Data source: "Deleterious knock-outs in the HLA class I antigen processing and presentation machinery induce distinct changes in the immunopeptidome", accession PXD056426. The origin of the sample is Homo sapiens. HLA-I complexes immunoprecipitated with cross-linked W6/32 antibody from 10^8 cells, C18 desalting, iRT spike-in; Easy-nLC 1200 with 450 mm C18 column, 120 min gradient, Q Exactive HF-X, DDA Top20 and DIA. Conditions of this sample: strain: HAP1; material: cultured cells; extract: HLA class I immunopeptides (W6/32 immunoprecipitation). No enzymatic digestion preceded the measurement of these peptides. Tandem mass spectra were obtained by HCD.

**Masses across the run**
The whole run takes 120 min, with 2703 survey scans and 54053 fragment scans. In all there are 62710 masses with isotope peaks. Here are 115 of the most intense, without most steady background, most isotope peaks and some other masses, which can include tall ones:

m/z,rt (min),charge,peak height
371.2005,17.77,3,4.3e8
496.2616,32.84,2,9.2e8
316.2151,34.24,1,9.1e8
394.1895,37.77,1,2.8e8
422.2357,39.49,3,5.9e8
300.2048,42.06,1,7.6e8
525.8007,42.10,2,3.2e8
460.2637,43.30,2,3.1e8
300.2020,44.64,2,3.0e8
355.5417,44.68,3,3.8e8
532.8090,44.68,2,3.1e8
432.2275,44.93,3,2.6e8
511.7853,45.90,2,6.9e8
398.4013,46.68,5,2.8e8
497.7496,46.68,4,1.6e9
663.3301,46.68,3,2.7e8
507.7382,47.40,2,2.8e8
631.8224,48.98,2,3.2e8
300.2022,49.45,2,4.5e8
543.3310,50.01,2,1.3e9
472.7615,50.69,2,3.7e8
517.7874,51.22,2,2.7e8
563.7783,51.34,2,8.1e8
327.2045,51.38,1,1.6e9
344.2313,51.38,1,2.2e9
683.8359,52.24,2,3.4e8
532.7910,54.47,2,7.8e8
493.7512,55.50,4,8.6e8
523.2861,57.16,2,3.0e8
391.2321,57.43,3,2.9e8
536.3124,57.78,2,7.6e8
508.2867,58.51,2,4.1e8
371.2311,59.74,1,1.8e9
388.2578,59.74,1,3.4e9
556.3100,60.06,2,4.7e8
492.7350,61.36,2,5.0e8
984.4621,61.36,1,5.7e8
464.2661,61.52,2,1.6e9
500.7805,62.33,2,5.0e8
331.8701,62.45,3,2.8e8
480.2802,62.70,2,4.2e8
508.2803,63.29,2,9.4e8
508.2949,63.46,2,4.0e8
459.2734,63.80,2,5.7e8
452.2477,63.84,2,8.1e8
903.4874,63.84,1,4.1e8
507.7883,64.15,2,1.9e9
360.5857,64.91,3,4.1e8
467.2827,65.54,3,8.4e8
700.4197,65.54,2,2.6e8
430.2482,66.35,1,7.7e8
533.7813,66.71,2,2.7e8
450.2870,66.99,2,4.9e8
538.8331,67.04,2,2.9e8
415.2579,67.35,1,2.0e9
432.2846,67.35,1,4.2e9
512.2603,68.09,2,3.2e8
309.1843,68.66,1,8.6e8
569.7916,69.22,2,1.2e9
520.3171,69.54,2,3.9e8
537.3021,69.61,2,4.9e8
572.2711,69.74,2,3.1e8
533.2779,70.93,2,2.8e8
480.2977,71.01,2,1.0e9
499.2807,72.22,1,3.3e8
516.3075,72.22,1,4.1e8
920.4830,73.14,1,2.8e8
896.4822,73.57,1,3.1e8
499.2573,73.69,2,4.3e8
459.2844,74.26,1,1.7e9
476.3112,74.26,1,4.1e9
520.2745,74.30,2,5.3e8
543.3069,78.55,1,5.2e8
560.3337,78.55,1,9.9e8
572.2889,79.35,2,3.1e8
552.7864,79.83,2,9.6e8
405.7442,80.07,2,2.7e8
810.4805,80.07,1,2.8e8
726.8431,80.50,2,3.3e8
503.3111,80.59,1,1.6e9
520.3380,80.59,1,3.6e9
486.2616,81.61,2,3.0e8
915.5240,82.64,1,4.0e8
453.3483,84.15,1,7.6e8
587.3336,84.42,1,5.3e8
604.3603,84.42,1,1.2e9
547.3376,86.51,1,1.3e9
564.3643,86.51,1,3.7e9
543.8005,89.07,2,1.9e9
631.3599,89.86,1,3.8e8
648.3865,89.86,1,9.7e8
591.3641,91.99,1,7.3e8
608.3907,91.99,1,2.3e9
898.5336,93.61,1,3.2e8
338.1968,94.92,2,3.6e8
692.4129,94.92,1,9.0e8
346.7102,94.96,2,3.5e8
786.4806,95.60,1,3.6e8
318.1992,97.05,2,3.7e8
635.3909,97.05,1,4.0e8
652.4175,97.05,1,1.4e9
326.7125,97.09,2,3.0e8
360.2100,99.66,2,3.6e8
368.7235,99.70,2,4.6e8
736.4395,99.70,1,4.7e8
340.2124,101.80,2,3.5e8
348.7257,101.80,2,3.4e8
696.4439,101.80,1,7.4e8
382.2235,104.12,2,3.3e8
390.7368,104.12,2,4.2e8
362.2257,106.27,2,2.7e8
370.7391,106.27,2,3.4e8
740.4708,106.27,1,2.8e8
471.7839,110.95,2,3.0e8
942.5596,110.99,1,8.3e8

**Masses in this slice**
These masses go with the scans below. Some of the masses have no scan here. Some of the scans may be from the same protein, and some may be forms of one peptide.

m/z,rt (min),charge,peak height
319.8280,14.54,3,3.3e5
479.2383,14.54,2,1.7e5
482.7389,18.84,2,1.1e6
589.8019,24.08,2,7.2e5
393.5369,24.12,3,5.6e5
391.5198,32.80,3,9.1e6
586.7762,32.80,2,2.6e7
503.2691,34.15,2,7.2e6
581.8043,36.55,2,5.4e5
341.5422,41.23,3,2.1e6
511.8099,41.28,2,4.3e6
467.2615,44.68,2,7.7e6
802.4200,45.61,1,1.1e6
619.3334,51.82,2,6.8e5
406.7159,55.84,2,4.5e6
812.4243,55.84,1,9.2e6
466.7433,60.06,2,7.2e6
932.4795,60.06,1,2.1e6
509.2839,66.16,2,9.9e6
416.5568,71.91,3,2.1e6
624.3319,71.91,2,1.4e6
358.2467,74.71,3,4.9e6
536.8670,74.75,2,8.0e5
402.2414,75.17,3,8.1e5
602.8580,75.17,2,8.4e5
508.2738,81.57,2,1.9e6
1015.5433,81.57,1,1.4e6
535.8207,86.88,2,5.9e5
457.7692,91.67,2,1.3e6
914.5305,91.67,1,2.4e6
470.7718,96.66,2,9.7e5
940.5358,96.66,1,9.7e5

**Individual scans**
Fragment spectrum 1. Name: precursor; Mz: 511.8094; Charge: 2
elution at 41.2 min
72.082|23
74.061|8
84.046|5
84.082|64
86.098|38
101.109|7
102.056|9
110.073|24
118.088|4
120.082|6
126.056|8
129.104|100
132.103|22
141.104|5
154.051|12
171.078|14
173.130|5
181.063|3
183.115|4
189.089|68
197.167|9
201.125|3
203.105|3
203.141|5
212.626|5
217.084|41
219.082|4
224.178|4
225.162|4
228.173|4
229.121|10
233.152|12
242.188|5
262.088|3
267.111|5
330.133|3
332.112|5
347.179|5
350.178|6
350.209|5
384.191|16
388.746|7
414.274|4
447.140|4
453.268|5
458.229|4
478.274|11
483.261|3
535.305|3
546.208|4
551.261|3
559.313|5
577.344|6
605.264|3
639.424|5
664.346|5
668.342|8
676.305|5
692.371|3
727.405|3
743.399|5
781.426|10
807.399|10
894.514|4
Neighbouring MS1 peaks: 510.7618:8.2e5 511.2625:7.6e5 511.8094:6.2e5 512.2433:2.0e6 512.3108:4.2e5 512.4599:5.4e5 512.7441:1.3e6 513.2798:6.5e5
Assignments: y1 +V 118.088, y3 +HE 384.191, y4 +V 483.261, y6 +GQ 668.342, y7 +I 781.426, y8 +L 894.514, b2 +KL 242.188, b6 639.424, b7++ +H 388.746, b8++ +E 453.268, y2-H2O 229.121, b2-H2O 224.178, b2-NH3 225.162, a1 101.109, imm(V) 72.082, imm(E-H2O) 84.046, imm(K-NH3) 84.082, imm(L/I) 86.098, imm(E) 102.056, imm(H) 110.073
Hits:
1. KLIGQVHEV	99%
Probable second peptide in the scan: SEDDVKM(ox)AL/2 at m/z 512.24, with y1 132.103, y2 203.141, b2 217.084, b3 332.112, y3 350.178, b4 447.140, y4 478.274, b5 546.208, y5 577.344, y6 692.371, y7 807.399

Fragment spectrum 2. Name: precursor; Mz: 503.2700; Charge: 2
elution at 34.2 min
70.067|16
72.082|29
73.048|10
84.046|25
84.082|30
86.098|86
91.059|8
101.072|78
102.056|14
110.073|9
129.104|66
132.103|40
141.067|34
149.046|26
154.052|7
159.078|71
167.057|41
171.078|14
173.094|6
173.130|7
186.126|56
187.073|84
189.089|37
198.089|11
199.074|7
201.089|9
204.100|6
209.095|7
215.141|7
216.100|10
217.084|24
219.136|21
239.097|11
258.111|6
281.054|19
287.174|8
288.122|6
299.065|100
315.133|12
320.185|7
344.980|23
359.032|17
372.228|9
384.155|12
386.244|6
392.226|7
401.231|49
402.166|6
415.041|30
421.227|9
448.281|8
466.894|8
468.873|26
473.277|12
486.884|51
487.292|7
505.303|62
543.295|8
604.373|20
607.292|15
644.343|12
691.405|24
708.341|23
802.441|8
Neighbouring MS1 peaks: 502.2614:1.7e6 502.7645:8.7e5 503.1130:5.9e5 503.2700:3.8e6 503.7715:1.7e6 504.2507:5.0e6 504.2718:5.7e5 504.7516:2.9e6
Assignments: y1 +L 132.103, y2 +S 219.136, y3 +T 320.185, y4 +K 448.281, y5 +G 505.303, y6 +V 604.373, y7 +S 691.405, b2 +GE 187.073, b3 +Q 315.133, b4 +S 402.166, y5-H2O 487.292, y8-NH3 802.441, y8-H2O++ 401.231, b4-H2O 384.155, a2 159.078, GKT internal 287.174, SVGK internal 372.228, VGKT internal 386.244, imm(V) 72.082, imm(E-H2O) 84.046, imm(K-NH3) 84.082, imm(L/I) 86.098, imm(Q) 101.072, imm(E) 102.056
Hits:
1. GEQSVGKTSL	75%
2. GEQSVGKTSI	20%

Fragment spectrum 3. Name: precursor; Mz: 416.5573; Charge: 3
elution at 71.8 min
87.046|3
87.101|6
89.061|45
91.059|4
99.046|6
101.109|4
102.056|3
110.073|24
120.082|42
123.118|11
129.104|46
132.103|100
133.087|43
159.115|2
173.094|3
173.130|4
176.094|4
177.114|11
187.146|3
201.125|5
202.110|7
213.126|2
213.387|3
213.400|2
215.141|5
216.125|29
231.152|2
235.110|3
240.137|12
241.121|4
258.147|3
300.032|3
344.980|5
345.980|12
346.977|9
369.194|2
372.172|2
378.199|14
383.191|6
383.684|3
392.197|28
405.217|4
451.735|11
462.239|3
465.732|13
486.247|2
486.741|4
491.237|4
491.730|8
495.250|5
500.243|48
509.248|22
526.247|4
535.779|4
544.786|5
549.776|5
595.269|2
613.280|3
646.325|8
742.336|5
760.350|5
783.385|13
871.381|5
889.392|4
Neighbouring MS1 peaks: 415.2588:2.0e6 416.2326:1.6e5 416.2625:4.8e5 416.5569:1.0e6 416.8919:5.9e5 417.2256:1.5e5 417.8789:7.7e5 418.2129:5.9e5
Assignments: y1 +L 132.103, b2 +KE 258.147, b3 +F 405.217, b4 +G 462.239, b6 +PS 646.325, b7 +H 783.385, b7++ 392.197, b8++ +F 465.732, b9++ +S 509.248, b2-H2O 240.137, b2-NH3 241.121, b7-H2O++ 383.191, b7-NH3++ 383.684, b9-H2O++ 500.243, b10-H2O++ 549.776, a1 101.109, FS internal 235.110, SHF internal 372.172, imm(E) 102.056, imm(H) 110.073, imm(F) 120.082
Hits:
1. KEFGPSHFSVL	99%

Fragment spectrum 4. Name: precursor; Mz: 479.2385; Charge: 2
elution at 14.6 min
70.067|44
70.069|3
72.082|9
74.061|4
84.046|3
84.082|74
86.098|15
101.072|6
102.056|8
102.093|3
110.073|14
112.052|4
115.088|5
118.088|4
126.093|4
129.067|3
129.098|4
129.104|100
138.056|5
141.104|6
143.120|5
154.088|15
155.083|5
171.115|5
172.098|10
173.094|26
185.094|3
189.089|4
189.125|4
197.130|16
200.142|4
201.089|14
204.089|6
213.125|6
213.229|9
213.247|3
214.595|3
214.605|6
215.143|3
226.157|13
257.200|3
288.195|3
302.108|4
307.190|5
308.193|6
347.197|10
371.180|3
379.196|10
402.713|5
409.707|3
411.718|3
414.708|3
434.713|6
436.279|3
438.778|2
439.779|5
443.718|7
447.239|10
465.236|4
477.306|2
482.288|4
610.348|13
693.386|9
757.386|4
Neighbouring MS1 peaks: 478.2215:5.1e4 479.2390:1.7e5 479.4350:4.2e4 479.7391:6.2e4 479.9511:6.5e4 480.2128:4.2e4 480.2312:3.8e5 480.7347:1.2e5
Assignments: y2 +GL 189.125, y4 +RH 482.288, y6 +GA 610.348, y7 +M(ox) 757.386, y7++ 379.196, y8++ +E 443.718, b2 +AE 201.089, y2-H2O 171.115, y7-CH4SO 693.386, y7-CH4SO++ 347.197, y8-CH4SO++ 411.718, y8-H2O++ 434.713, a2 173.094, prec-CH4SO++ 447.239, imm(E-H2O) 84.046, imm(L/I) 86.098, imm(E) 102.056, imm(H) 110.073
Hits:
1. AEM(ox)GARHGL	99%

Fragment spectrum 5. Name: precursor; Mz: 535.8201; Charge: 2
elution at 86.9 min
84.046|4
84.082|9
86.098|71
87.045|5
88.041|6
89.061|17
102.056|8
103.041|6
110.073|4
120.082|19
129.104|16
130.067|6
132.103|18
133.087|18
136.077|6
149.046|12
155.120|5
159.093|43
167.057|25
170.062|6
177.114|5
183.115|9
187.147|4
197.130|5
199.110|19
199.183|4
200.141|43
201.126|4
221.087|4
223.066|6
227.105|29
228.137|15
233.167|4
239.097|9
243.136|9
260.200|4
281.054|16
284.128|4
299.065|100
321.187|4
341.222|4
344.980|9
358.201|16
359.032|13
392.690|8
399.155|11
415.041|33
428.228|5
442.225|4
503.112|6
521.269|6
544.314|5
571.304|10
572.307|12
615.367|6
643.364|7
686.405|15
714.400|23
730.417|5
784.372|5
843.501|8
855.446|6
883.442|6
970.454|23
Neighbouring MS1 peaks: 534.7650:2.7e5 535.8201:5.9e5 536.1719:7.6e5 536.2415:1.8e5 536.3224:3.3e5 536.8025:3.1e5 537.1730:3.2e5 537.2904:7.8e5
Assignments: y1 +L 132.103, y2 +K 260.200, y6 730.417, y7 +L 843.501, b2 +NL 228.137, b3 +L 341.222, a2 200.141, imm(Q-NH3) 84.046, imm(K-NH3) 84.082, imm(L/I) 86.098, imm(D) 88.041
Hits:
1. NLLDLNQKL	99%

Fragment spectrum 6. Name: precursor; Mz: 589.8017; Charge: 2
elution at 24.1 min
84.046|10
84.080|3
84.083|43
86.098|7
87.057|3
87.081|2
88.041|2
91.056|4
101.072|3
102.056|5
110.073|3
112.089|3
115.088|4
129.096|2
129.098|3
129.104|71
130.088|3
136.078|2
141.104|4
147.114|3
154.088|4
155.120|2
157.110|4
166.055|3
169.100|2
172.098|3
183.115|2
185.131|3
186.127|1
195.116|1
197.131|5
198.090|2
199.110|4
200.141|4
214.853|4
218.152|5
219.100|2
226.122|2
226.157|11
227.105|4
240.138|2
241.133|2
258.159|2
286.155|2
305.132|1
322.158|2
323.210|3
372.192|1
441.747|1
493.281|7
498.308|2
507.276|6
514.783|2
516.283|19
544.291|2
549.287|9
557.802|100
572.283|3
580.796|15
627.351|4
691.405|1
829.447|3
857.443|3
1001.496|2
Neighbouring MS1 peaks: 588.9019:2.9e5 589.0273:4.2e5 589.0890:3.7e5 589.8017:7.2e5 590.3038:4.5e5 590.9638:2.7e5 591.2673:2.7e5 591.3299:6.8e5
Assignments: y1 +M(ox) 166.055, y2 +R 322.158, b2 +RE 286.155, b4 +IV 498.308, b5 +E 627.351, b7 +TE 857.443, b8++ +R 507.276, y2-NH3 305.132, a2 258.159, a7 829.447, prec-CH4SO++ 557.802, prec-H2O++ 580.796, imm(E-H2O) 84.046, imm(L/I) 86.098, imm(E) 102.056, imm(R-NH3) 112.089
Hits:
1. REIVETERM(ox)	90%

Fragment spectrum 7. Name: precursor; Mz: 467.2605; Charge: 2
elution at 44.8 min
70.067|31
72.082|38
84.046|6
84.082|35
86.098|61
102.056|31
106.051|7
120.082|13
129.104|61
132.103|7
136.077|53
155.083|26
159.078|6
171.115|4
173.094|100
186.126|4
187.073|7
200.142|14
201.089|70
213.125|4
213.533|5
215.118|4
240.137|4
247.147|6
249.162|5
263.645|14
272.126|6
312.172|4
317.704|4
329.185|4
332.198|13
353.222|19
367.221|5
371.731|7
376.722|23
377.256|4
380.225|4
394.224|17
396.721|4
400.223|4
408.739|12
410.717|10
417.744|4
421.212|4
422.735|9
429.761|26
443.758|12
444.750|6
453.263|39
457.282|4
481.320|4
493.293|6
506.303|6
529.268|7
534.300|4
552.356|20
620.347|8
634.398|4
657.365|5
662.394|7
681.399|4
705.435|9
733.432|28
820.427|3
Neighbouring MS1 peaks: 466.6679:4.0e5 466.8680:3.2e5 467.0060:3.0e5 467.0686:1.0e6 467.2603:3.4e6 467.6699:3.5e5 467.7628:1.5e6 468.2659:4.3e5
Assignments: y1 +I 132.103, y5 534.300, y6 +K 662.394, y7 +A 733.432, y7++ 367.221, b2 +AE 201.089, b3 +A 272.126, b4 +K 400.223, y8-H2O++ 422.735, a2 173.094, EAK internal 329.185, imm(E-H2O) 84.046, imm(K-NH3) 84.082, imm(L/I) 86.098, imm(E) 102.056
Hits:
1. AEAKSMLAI	65%
2. AEAKVNSKS	25%

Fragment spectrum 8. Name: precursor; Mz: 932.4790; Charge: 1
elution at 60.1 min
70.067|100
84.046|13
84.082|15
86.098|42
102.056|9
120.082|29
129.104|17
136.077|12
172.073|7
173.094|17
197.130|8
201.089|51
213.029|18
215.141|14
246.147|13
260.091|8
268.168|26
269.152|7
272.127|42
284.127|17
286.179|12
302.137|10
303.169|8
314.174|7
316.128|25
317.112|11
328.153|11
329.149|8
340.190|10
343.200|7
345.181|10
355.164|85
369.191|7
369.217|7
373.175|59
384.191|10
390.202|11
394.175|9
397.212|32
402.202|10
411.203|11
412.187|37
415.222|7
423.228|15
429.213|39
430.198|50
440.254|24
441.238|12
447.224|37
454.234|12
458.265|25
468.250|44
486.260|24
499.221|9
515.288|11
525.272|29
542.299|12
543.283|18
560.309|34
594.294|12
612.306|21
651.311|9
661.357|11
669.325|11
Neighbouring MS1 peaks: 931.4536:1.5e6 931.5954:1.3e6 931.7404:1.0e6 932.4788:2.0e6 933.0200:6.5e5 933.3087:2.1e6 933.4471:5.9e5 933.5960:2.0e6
Assignments: y2 +NL 246.147, y3 +G 303.169, y4 +S 390.202, y5 +G 447.224, y6 +L 560.309, y7 +T 661.357, b2 +AE 201.089, b3 +A 272.127, b4 +T 373.175, b5 +L 486.260, b6 +G 543.283, y5-H2O 429.213, y5-NH3 430.198, y6-H2O 542.299, b5-H2O 468.250, b6-H2O 525.272, b7-H2O 612.306, b8-H2O 669.325, a2 173.094, a4 345.181, a5 458.265, a6 515.288, GN internal 172.073, TL-H2O internal 197.130, TL internal 215.141, ATL-H2O internal 268.168, EAT-H2O internal 284.127, ATL internal 286.179, EAT internal 302.137, GSGN internal 316.128, ATLG internal 343.200, EATL internal 415.222, imm(E-H2O) 84.046, imm(L/I) 86.098, imm(E) 102.056
Hits:
1. AEATLGSGNL	99%

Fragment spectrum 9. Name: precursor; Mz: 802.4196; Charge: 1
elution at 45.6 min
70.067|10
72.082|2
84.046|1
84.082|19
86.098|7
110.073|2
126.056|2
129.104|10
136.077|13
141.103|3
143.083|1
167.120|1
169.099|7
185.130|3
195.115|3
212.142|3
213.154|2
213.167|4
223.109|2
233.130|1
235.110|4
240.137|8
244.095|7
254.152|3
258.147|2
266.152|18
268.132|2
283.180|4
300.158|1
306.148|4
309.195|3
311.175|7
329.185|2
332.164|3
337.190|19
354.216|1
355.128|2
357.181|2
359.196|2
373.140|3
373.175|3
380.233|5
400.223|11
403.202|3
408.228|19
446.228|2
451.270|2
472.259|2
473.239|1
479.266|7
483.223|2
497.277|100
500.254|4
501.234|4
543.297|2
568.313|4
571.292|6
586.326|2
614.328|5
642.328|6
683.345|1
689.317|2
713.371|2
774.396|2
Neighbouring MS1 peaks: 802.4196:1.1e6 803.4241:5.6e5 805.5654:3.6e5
Assignments: y5 400.223, y6 +P 497.277, y7 +A 568.313, b2 +YA 235.110, b3 +A 306.148, b4 +P 403.202, b5 +P 500.254, b6 +A 571.292, b7 +A 642.328, b8 +A 713.371, y2-H2O 143.083, a5 472.259, a6 543.297, a7 614.328, AP-CO internal 141.103, PP-CO internal 167.120, AP internal 169.099, PP internal 195.115, AAP internal 240.137, APP internal 266.152, PAAA internal 311.175, AAPP internal 337.190, PPAAA internal 408.228, imm(P) 70.067, imm(Y) 136.077
Hits:
1. YAAPPAAAA	99%

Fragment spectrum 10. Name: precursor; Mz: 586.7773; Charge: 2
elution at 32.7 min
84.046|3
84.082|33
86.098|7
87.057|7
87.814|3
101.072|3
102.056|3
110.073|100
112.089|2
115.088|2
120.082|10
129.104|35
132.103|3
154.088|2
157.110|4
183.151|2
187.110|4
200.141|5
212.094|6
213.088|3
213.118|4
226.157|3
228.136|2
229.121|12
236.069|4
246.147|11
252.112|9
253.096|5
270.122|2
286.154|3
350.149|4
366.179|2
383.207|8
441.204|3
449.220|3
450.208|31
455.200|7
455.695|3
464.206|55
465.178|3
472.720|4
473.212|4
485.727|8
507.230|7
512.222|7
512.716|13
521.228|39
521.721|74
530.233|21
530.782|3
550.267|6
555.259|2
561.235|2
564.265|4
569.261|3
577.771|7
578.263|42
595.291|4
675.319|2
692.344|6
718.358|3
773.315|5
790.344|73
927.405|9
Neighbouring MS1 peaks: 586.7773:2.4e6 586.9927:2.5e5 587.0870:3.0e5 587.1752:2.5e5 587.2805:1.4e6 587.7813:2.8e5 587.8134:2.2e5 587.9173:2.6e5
Assignments: y1 +L 132.103, y2 +N 246.147, y3 +H 383.207, y5 +PD 595.291, b2 +RE 286.154, b3 +Y 449.220, b4 +E 578.263, b5 +P 675.319, b6 +D 790.344, b7 +H 927.405, b7++ 464.206, b8++ +N 521.228, y2-H2O 228.136, y2-NH3 229.121, y3-NH3 366.179, b4-NH3 561.235, b6-NH3 773.315, b7-H2O++ 455.200, b7-NH3++ 455.695, b8-H2O++ 512.222, b8-NH3++ 512.716, a4 550.267, prec-H2O++ 577.771, PD internal 213.088, HN internal 252.112, DH internal 253.096, PDH internal 350.149, imm(E-H2O) 84.046, imm(L/I) 86.098, imm(N) 87.057, imm(E) 102.056, imm(H) 110.073, imm(R-NH3) 112.089
Hits:
1. REYEPDHNL	99%

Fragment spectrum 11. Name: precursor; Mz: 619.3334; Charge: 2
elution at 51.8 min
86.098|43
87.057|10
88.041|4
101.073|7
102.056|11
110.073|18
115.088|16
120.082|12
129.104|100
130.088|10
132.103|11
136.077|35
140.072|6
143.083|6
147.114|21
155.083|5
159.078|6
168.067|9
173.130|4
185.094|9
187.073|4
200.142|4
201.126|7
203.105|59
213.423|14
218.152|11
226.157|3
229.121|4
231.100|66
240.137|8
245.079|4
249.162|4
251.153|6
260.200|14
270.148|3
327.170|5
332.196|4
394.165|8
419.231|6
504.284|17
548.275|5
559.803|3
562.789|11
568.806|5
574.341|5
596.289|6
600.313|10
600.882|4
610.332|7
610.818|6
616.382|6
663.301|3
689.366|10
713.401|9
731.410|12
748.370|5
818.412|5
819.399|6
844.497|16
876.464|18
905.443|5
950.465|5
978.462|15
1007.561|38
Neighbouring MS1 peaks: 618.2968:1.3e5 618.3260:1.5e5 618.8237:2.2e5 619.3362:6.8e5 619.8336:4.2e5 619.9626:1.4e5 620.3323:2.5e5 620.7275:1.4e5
Assignments: y1 +L 132.103, y2 +K 260.200, y5 +RAE 616.382, y6 +D 731.410, y7 +L 844.497, y8 +Y 1007.561, y8++ 504.284, y9++ +E 568.806, b2 +TE 231.100, b3 +Y 394.165, b8 978.462, y6-H2O 713.401, y9-H2O++ 559.803, a2 203.105, a8 950.465, prec-NH3++ 610.818, LD-CO internal 201.126, LD internal 229.121, imm(L/I) 86.098, imm(D) 88.041, imm(E) 102.056, imm(Y) 136.077
Hits:
1. TEYLDRAEKL	99%

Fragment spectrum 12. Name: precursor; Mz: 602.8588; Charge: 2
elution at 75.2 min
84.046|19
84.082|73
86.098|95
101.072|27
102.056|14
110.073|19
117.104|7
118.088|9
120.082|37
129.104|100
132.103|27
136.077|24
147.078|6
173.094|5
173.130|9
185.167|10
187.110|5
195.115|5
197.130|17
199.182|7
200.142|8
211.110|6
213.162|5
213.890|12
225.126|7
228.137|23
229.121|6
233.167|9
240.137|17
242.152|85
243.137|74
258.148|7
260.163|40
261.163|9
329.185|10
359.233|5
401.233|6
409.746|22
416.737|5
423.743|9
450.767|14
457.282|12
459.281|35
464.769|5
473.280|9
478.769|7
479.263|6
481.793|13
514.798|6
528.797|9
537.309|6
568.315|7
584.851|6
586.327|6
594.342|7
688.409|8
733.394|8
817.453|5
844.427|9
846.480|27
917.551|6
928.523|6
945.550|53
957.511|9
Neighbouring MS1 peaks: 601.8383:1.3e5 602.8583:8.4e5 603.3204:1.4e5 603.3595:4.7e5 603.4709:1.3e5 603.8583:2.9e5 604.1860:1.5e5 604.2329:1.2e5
Assignments: y1 +L 132.103, y2 +Q 260.163, y3 +V 359.233, b2 +KE 258.148, b3 +A 329.185, b4 +K 457.282, b5 +E 586.327, b6 +F 733.394, b7 +L 846.480, b7++ 423.743, b8 +V 945.550, b8++ 473.280, b9++ +Q 537.309, y2-H2O 242.152, y2-NH3 243.137, b2-H2O 240.137, b5-H2O 568.315, b8-NH3 928.523, b8-NH3++ 464.769, b9-NH3++ 528.797, a8 917.551, prec-NH3++ 594.342, LV-CO internal 185.167, AK internal 200.142, LV internal 213.162, VQ internal 228.137, FL-CO internal 233.167, FL internal 261.163, imm(E-H2O) 84.046, imm(K-NH3) 84.082, imm(L/I) 86.098, imm(Q) 101.072, imm(E) 102.056, imm(F) 120.082
Hits:
1. KEAKEFLVQL	99%

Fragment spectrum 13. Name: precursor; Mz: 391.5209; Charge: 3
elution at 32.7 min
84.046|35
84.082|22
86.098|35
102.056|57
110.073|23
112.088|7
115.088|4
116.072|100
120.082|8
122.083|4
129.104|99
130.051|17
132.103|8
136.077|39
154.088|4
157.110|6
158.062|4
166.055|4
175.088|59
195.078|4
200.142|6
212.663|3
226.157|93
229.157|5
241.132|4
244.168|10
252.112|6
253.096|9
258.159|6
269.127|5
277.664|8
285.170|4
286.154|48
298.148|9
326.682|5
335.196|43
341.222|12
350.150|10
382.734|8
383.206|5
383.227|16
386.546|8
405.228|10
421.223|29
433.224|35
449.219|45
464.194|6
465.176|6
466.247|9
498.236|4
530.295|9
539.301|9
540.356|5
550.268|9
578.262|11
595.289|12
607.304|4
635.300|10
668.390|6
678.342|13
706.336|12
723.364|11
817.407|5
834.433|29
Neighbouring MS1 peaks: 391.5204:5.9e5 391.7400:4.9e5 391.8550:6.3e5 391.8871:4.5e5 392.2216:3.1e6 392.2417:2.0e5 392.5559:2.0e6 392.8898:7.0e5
The same neutral mass as scan 10, in a different charge state and at about the same time. Shared peaks include that scan's b2, b3, b4, y1, y3 and y5.
Assignments: y1 +L 132.103, y3 +HN 383.206, y4 +D 498.236, y5 +P 595.289, y5++ 298.148, b2 +RE 286.154, b3 +Y 449.219, b4 +E 578.262, b2-NH3 269.127, a2 258.159, a3 421.223, a4 550.268, PDH internal 350.150, PDHN internal 464.194, imm(E-H2O) 84.046, imm(L/I) 86.098, imm(E) 102.056, imm(H) 110.073, imm(R-NH3) 112.088, imm(Y) 136.077
Hits:
1. REYEPDHNL	99%

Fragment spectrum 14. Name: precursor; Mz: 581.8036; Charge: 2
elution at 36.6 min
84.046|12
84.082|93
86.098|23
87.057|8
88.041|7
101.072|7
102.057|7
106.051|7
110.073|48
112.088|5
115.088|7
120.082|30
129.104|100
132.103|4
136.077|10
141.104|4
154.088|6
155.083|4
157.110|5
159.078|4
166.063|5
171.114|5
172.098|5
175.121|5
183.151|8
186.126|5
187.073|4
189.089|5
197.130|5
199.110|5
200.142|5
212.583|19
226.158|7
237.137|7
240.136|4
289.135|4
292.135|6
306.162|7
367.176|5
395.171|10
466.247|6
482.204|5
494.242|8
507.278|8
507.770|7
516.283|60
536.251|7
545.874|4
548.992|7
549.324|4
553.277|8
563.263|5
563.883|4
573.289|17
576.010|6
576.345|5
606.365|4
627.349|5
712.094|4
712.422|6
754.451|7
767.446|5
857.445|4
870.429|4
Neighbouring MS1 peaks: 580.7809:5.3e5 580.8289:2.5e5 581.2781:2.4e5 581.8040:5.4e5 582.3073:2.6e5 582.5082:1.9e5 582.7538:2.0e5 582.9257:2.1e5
Against scan 6, this peptide measures about 16.00 Da lighter. Recurring here: scan 6's b5, b7 and b8++. Moved by the same mass: scan 6's y2 to 306.162.
Assignments: y2 +RM 306.162, y4 +TE 536.251, b5 627.349, b7 +TE 857.445, b8++ +R 507.278, y2-NH3 289.135, prec-NH3++ 573.289, imm(E-H2O) 84.046, imm(L/I) 86.098, imm(E) 102.057, imm(R-NH3) 112.088
Hits:
1. REIVETERM	90%

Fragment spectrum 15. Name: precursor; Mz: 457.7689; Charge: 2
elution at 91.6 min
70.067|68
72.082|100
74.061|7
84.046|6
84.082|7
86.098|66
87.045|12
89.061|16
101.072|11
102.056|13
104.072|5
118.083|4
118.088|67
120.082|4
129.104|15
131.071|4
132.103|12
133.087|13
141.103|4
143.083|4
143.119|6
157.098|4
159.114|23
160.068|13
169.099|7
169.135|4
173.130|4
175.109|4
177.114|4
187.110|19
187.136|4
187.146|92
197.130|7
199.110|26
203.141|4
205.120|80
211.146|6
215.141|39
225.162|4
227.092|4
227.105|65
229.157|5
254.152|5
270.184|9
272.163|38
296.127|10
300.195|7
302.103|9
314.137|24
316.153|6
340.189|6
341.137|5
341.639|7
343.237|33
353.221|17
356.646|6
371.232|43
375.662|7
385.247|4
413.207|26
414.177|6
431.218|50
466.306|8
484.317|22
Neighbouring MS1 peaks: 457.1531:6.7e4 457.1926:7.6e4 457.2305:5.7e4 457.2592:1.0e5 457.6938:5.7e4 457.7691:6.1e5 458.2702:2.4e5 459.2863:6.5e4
Assignments: y1 +V 118.088, y2 +S 205.120, y4 +PE 431.218, b2 +TL 215.141, b3 +G 272.163, b4 +V 371.232, b5 +I 484.317, y2-H2O 187.110, y3-H2O 316.153, y4-H2O 413.207, b2-H2O 197.130, b3-H2O 254.152, b4-H2O 353.221, b5-H2O 466.306, a1 74.061, a2 187.146, a4 343.237, GV-CO internal 129.104, GV internal 157.098, PE-CO internal 199.110, IP internal 211.146, PE internal 227.105, LGV internal 270.184, PES-H2O internal 296.127, PES internal 314.137, IPE internal 340.189, imm(P) 70.067, imm(V) 72.082, imm(E-H2O) 84.046, imm(L/I) 86.098, imm(E) 102.056
Hits:
1. TLGVIPESV	99%

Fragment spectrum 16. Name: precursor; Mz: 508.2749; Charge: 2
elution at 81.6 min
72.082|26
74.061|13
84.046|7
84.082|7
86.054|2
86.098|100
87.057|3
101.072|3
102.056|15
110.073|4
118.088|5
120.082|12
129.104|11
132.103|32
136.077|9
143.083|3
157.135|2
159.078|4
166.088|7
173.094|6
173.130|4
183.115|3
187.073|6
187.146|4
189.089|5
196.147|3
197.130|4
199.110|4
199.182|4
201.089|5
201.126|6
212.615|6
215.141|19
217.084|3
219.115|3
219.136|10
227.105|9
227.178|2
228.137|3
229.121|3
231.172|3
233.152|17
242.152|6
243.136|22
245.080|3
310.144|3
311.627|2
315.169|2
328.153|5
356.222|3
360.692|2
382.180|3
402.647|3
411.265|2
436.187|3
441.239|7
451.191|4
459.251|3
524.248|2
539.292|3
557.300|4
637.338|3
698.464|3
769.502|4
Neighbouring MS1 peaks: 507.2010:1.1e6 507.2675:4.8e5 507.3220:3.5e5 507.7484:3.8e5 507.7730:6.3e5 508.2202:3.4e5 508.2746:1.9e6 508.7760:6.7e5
Assignments: y1 +L 132.103, y2 +T 233.152, y4 +PE 459.251, b2 +LE 243.136, b3 +I 356.222, b5 +SN 557.300, y4-H2O 441.239, b5-H2O 539.292, a2 215.141, IS-CO internal 173.130, IS-H2O internal 183.115, PE-CO internal 199.110, IS internal 201.126, PE internal 227.105, PET-H2O internal 310.144, ISN internal 315.169, PET internal 328.153, imm(T) 74.061, imm(E-H2O) 84.046, imm(L/I) 86.098, imm(N) 87.057, imm(E) 102.056
Hits:
1. LEISNPETL	90%

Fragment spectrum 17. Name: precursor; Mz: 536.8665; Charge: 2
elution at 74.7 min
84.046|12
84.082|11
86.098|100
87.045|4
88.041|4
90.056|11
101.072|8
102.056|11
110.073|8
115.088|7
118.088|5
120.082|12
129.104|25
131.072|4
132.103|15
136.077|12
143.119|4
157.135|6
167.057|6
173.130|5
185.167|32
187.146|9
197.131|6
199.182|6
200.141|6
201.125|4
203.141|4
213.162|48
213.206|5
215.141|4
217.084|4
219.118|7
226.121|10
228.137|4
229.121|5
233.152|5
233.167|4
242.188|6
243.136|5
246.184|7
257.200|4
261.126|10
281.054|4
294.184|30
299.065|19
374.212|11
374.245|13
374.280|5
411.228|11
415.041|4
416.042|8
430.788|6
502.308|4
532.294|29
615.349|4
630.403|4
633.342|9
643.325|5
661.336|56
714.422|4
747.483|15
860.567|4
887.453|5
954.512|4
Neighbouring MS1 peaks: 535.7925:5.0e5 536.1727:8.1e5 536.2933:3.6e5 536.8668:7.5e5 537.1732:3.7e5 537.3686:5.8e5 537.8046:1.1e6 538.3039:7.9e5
Assignments: y1 +V 118.088, y2 +K 246.184, y3 +K 374.280, y6 +PYI 747.483, y6++ 374.245, y7 +L 860.567, y7++ 430.788, b2 +VL 213.162, a2 185.167, LPY internal 374.212, PYIK internal 502.308, PYIKK internal 630.403, imm(K-NH3) 84.082, imm(L/I) 86.098, imm(Y) 136.077
Hits:
1. VLLPYIKKV	95%
2. VLLPYLKVK	5%

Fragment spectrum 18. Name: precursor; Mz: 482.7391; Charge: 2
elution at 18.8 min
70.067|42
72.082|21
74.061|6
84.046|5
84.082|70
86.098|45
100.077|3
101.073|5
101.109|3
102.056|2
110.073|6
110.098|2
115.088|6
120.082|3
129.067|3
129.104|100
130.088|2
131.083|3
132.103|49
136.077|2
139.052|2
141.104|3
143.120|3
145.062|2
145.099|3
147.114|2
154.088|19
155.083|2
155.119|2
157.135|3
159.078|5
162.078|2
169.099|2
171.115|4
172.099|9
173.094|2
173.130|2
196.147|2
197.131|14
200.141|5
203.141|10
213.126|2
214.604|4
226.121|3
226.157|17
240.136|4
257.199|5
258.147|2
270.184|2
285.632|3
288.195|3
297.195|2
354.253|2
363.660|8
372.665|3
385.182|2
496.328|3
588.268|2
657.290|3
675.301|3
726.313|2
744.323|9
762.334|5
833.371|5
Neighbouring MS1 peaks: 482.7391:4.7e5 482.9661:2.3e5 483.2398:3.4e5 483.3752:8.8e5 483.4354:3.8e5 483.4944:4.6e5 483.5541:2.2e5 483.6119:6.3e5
Assignments: y1 +L 132.103, y2 +A 203.141, b2 +KE 258.147, b6 588.268, b7 +S 675.301, b8 +S 762.334, b9 +A 833.371, b2-H2O 240.136, b6-H2O++ 285.632, b7-H2O 657.290, b8-H2O 744.323, b8-H2O++ 372.665, a1 101.109, imm(E-H2O) 84.046, imm(K-NH3) 84.082, imm(L/I) 86.098, imm(E) 102.056
Hits:
1. KEEGSGSSAL	99%

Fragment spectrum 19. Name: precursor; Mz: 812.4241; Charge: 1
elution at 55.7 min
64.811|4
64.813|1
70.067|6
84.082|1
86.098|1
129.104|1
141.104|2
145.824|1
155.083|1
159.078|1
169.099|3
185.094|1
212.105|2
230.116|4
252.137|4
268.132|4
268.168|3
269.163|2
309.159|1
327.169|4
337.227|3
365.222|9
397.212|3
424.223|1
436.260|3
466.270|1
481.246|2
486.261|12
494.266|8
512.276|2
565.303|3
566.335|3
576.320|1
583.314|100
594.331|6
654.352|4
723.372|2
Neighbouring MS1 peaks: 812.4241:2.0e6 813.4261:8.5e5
Assignments: y5 486.261, y6 +P 583.314, y7 +A 654.352, b2 +SA 159.078, b3 +A 230.116, b4 +P 327.169, b5 +P 424.223, b6 +G 481.246, b7 +L 594.331, b8 +E 723.372, y6-H2O 565.303, b4-H2O 309.159, b7-H2O 576.320, a7 566.335, AP-CO internal 141.104, PG internal 155.083, AP internal 169.099, PPG internal 252.137, PGL internal 268.168, PPGL internal 365.222, PGLE internal 397.212, PPGLE internal 494.266, imm(P) 70.067, imm(L/I) 86.098
Hits:
1. SAAPPGLEA	99%

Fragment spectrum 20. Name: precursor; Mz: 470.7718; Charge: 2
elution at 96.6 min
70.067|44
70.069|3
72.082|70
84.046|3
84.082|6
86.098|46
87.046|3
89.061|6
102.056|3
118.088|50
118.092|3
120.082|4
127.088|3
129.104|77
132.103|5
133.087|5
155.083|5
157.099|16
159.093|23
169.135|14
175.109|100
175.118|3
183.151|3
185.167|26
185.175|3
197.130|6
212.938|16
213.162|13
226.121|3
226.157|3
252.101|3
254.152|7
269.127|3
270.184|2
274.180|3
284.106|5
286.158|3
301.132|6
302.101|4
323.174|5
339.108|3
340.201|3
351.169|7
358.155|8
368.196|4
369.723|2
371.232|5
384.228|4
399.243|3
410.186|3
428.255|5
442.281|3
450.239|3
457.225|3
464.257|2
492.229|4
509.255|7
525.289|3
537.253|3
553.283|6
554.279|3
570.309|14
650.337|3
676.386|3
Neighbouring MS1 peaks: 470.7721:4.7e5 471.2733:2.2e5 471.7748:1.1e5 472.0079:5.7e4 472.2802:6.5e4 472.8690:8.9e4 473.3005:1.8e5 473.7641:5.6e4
Assignments: y1 +V 118.088, y2 +G 175.109, y3 +V 274.180, y4 +P 371.232, y5 +G 428.255, b2 +IV 213.162, b3 +W 399.243, b5 +NG 570.309, y2-H2O 157.099, b5-NH3 553.283, b6-NH3 650.337, a2 185.167, GP-CO internal 127.088, GP internal 155.083, PV-CO internal 169.135, PV internal 197.130, GPV internal 254.152, NGP internal 269.127, VW internal 286.158, WN internal 301.132, WNG internal 358.155, NGPV internal 368.196, VWNG internal 457.225, imm(P) 70.067, imm(V) 72.082, imm(L/I) 86.098, imm(W) 159.093, b5-NH3 13C 554.279
Hits:
1. IVWNGPVGV	99%

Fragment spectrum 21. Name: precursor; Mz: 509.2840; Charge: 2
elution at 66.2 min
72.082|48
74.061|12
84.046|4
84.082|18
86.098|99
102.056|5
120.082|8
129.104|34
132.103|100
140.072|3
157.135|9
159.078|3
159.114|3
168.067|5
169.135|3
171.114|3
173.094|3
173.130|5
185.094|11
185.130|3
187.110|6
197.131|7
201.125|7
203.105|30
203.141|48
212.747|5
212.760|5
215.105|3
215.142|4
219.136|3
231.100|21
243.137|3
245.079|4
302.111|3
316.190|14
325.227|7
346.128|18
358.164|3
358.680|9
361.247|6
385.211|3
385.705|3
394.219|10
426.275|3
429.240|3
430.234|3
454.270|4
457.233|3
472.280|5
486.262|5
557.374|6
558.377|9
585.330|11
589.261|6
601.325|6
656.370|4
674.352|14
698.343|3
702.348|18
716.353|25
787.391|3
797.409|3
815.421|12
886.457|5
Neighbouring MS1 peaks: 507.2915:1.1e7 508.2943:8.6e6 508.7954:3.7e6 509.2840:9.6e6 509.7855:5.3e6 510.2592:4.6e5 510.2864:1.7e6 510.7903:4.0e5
Assignments: y1 +L 132.103, y2 +A 203.141, b2 +TE 231.100, b4 +KL 472.280, b5 +E 601.325, b6 +D 716.353, b6++ 358.680, b7 +V 815.421, b8 +A 886.457, y2-H2O 185.130, b4-H2O 454.270, b6-H2O 698.343, b7-H2O 797.409, a1 74.061, a2 203.105, VA internal 171.114, DV-CO internal 187.110, DV internal 215.105, LE-CO internal 215.142, LE internal 243.137, ED internal 245.079, LED internal 358.164, LEDV internal 457.233, KLED internal 486.262, imm(V) 72.082, imm(E-H2O) 84.046, imm(K-NH3) 84.082, imm(L/I) 86.098, imm(E) 102.056
Hits:
1. TEKLEDVAL	99%

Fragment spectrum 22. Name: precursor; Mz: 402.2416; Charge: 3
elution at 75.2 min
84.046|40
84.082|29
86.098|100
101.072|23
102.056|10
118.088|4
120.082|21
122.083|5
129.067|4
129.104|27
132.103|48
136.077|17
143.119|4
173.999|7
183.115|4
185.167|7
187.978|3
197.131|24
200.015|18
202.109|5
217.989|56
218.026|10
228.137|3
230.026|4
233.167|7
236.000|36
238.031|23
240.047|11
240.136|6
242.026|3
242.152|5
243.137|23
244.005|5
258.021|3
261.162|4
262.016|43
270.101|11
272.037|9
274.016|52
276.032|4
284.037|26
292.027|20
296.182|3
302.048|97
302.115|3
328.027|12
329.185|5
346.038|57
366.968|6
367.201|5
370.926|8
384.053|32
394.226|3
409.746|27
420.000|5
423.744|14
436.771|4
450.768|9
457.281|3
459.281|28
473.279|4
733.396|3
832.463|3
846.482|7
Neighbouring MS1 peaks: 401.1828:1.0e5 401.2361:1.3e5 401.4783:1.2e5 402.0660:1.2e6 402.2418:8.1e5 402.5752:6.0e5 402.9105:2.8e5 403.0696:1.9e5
Same neutral mass as scan 12, at another charge and at about the same time. The peaks in common include scan 12's b3, b4, b6, b7, b7++, b8++ and y1.
Assignments: y1 +L 132.103, b3 +KEA 329.185, b4 +K 457.281, b6 +EF 733.396, b6++ 367.201, b7 +L 846.482, b7++ 423.744, b8++ +V 473.279, y2-H2O 242.152, y2-NH3 243.137, b2-H2O 240.136, imm(E-H2O) 84.046, imm(K-NH3) 84.082, imm(L/I) 86.098, imm(Q) 101.072, imm(E) 102.056, imm(F) 120.082
Hits:
1. KEAKEFLVQL	99%

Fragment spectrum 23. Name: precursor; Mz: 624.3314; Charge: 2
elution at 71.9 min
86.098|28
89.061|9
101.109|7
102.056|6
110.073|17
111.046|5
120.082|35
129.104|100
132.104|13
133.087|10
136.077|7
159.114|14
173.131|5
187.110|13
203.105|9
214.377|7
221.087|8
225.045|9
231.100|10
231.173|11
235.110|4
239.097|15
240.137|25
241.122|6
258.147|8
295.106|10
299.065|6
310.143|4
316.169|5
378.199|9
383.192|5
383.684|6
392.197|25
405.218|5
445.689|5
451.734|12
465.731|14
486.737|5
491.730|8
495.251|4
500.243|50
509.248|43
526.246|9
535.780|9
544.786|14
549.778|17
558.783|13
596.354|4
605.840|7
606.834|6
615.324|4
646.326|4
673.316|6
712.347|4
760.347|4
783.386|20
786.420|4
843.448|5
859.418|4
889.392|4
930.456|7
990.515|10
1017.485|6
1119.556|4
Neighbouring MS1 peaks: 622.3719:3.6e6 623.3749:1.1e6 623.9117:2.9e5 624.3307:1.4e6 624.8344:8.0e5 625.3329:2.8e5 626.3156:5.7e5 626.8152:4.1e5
The same neutral mass as scan 3, at another charge and at about the same time. The peaks in common include scan 3's b2, b3, b6, b7, b7++, b8++, b9++ and y1.
Assignments: y1 +L 132.104, y2 +V 231.173, y7 786.420, y8 +G 843.448, y9 +F 990.515, y10 +E 1119.556, b2 +KE 258.147, b3 +F 405.218, b6 +GPS 646.326, b7 +H 783.386, b7++ 392.197, b8 +F 930.456, b8++ 465.731, b9 +S 1017.485, b9++ 509.248, b10++ +V 558.783, b2-H2O 240.137, b2-NH3 241.122, b7-H2O++ 383.192, b7-NH3++ 383.684, b9-H2O++ 500.243, b10-H2O++ 549.778, a1 101.109, prec-H2O++ 615.324, SV-CO internal 159.114, SV internal 187.110, FS internal 235.110, imm(L/I) 86.098, imm(E) 102.056, imm(H) 110.073, imm(F) 120.082
Hits:
1. KEFGPSHFSVL	99%

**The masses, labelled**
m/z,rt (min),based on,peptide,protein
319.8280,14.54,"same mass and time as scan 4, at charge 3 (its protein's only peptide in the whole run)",AEM(ox)GARHGL,VARS2 (rests on one peptide)
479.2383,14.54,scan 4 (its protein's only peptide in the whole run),AEM(ox)GARHGL,VARS2 (rests on one peptide)
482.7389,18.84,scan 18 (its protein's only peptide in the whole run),KEEGSGSSAL,OSBPL5 (rests on one peptide)
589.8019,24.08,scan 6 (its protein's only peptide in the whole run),REIVETERM(ox),PLEKHG3 (rests on one peptide)
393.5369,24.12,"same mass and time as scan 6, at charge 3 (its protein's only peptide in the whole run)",REIVETERM(ox),PLEKHG3 (rests on one peptide)
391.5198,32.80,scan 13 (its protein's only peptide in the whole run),REYEPDHNL,ZNF343 (rests on one peptide)
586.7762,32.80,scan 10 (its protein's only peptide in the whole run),REYEPDHNL,ZNF343 (rests on one peptide)
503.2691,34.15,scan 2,GEQSVGKTSL (I or L uncertain),RAB6A (or a close relative)
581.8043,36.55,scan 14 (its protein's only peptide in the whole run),REIVETERM,PLEKHG3 (rests on one peptide)
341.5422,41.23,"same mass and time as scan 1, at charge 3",KLIGQVHEV,FRY
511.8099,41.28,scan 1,KLIGQVHEV,FRY
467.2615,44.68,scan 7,AEAKSMLAI (uncertain),"SH3D19, if the peptide is right"
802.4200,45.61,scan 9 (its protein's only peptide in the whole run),YAAPPAAAA,FOXI3 (rests on one peptide)
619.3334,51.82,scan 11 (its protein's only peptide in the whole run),TEYLDRAEKL,VPS4B (rests on one peptide)
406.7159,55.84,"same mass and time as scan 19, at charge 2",SAAPPGLEA,MZT2A (or a close relative)
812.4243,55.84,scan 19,SAAPPGLEA,MZT2A (or a close relative)
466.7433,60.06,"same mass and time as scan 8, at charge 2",AEATLGSGNL,MOB1A (or a close relative)
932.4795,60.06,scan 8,AEATLGSGNL,MOB1A (or a close relative)
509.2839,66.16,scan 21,TEKLEDVAL,LRPPRC
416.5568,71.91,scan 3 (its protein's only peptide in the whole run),KEFGPSHFSVL,GPX8 (rests on one peptide)
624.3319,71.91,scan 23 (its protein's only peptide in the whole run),KEFGPSHFSVL,GPX8 (rests on one peptide)
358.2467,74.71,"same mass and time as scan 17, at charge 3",VLLPYIKKV,FRY
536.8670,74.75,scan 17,VLLPYIKKV,FRY
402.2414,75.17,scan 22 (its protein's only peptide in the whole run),KEAKEFLVQL,TRIM67 (or a close relative) (rests on one peptide)
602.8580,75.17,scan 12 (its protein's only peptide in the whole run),KEAKEFLVQL,TRIM67 (or a close relative) (rests on one peptide)
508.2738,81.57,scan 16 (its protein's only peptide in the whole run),LEISNPETL,DAB2IP (rests on one peptide)
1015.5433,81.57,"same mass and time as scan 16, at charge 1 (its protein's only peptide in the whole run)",LEISNPETL,DAB2IP (rests on one peptide)
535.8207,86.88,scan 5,NLLDLNQKL,BLTP2
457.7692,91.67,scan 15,TLGVIPESV,USP48
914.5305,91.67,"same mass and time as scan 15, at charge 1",TLGVIPESV,USP48
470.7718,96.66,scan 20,IVWNGPVGV,PGK1
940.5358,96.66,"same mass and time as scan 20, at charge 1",IVWNGPVGV,PGK1

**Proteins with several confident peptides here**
- Scans 1 and 17: 2 peptides of Protein furry homolog (FRY, Q5TBA9). These scans cover residues 1470-1478 and 2847-2855 of its 3013 residues.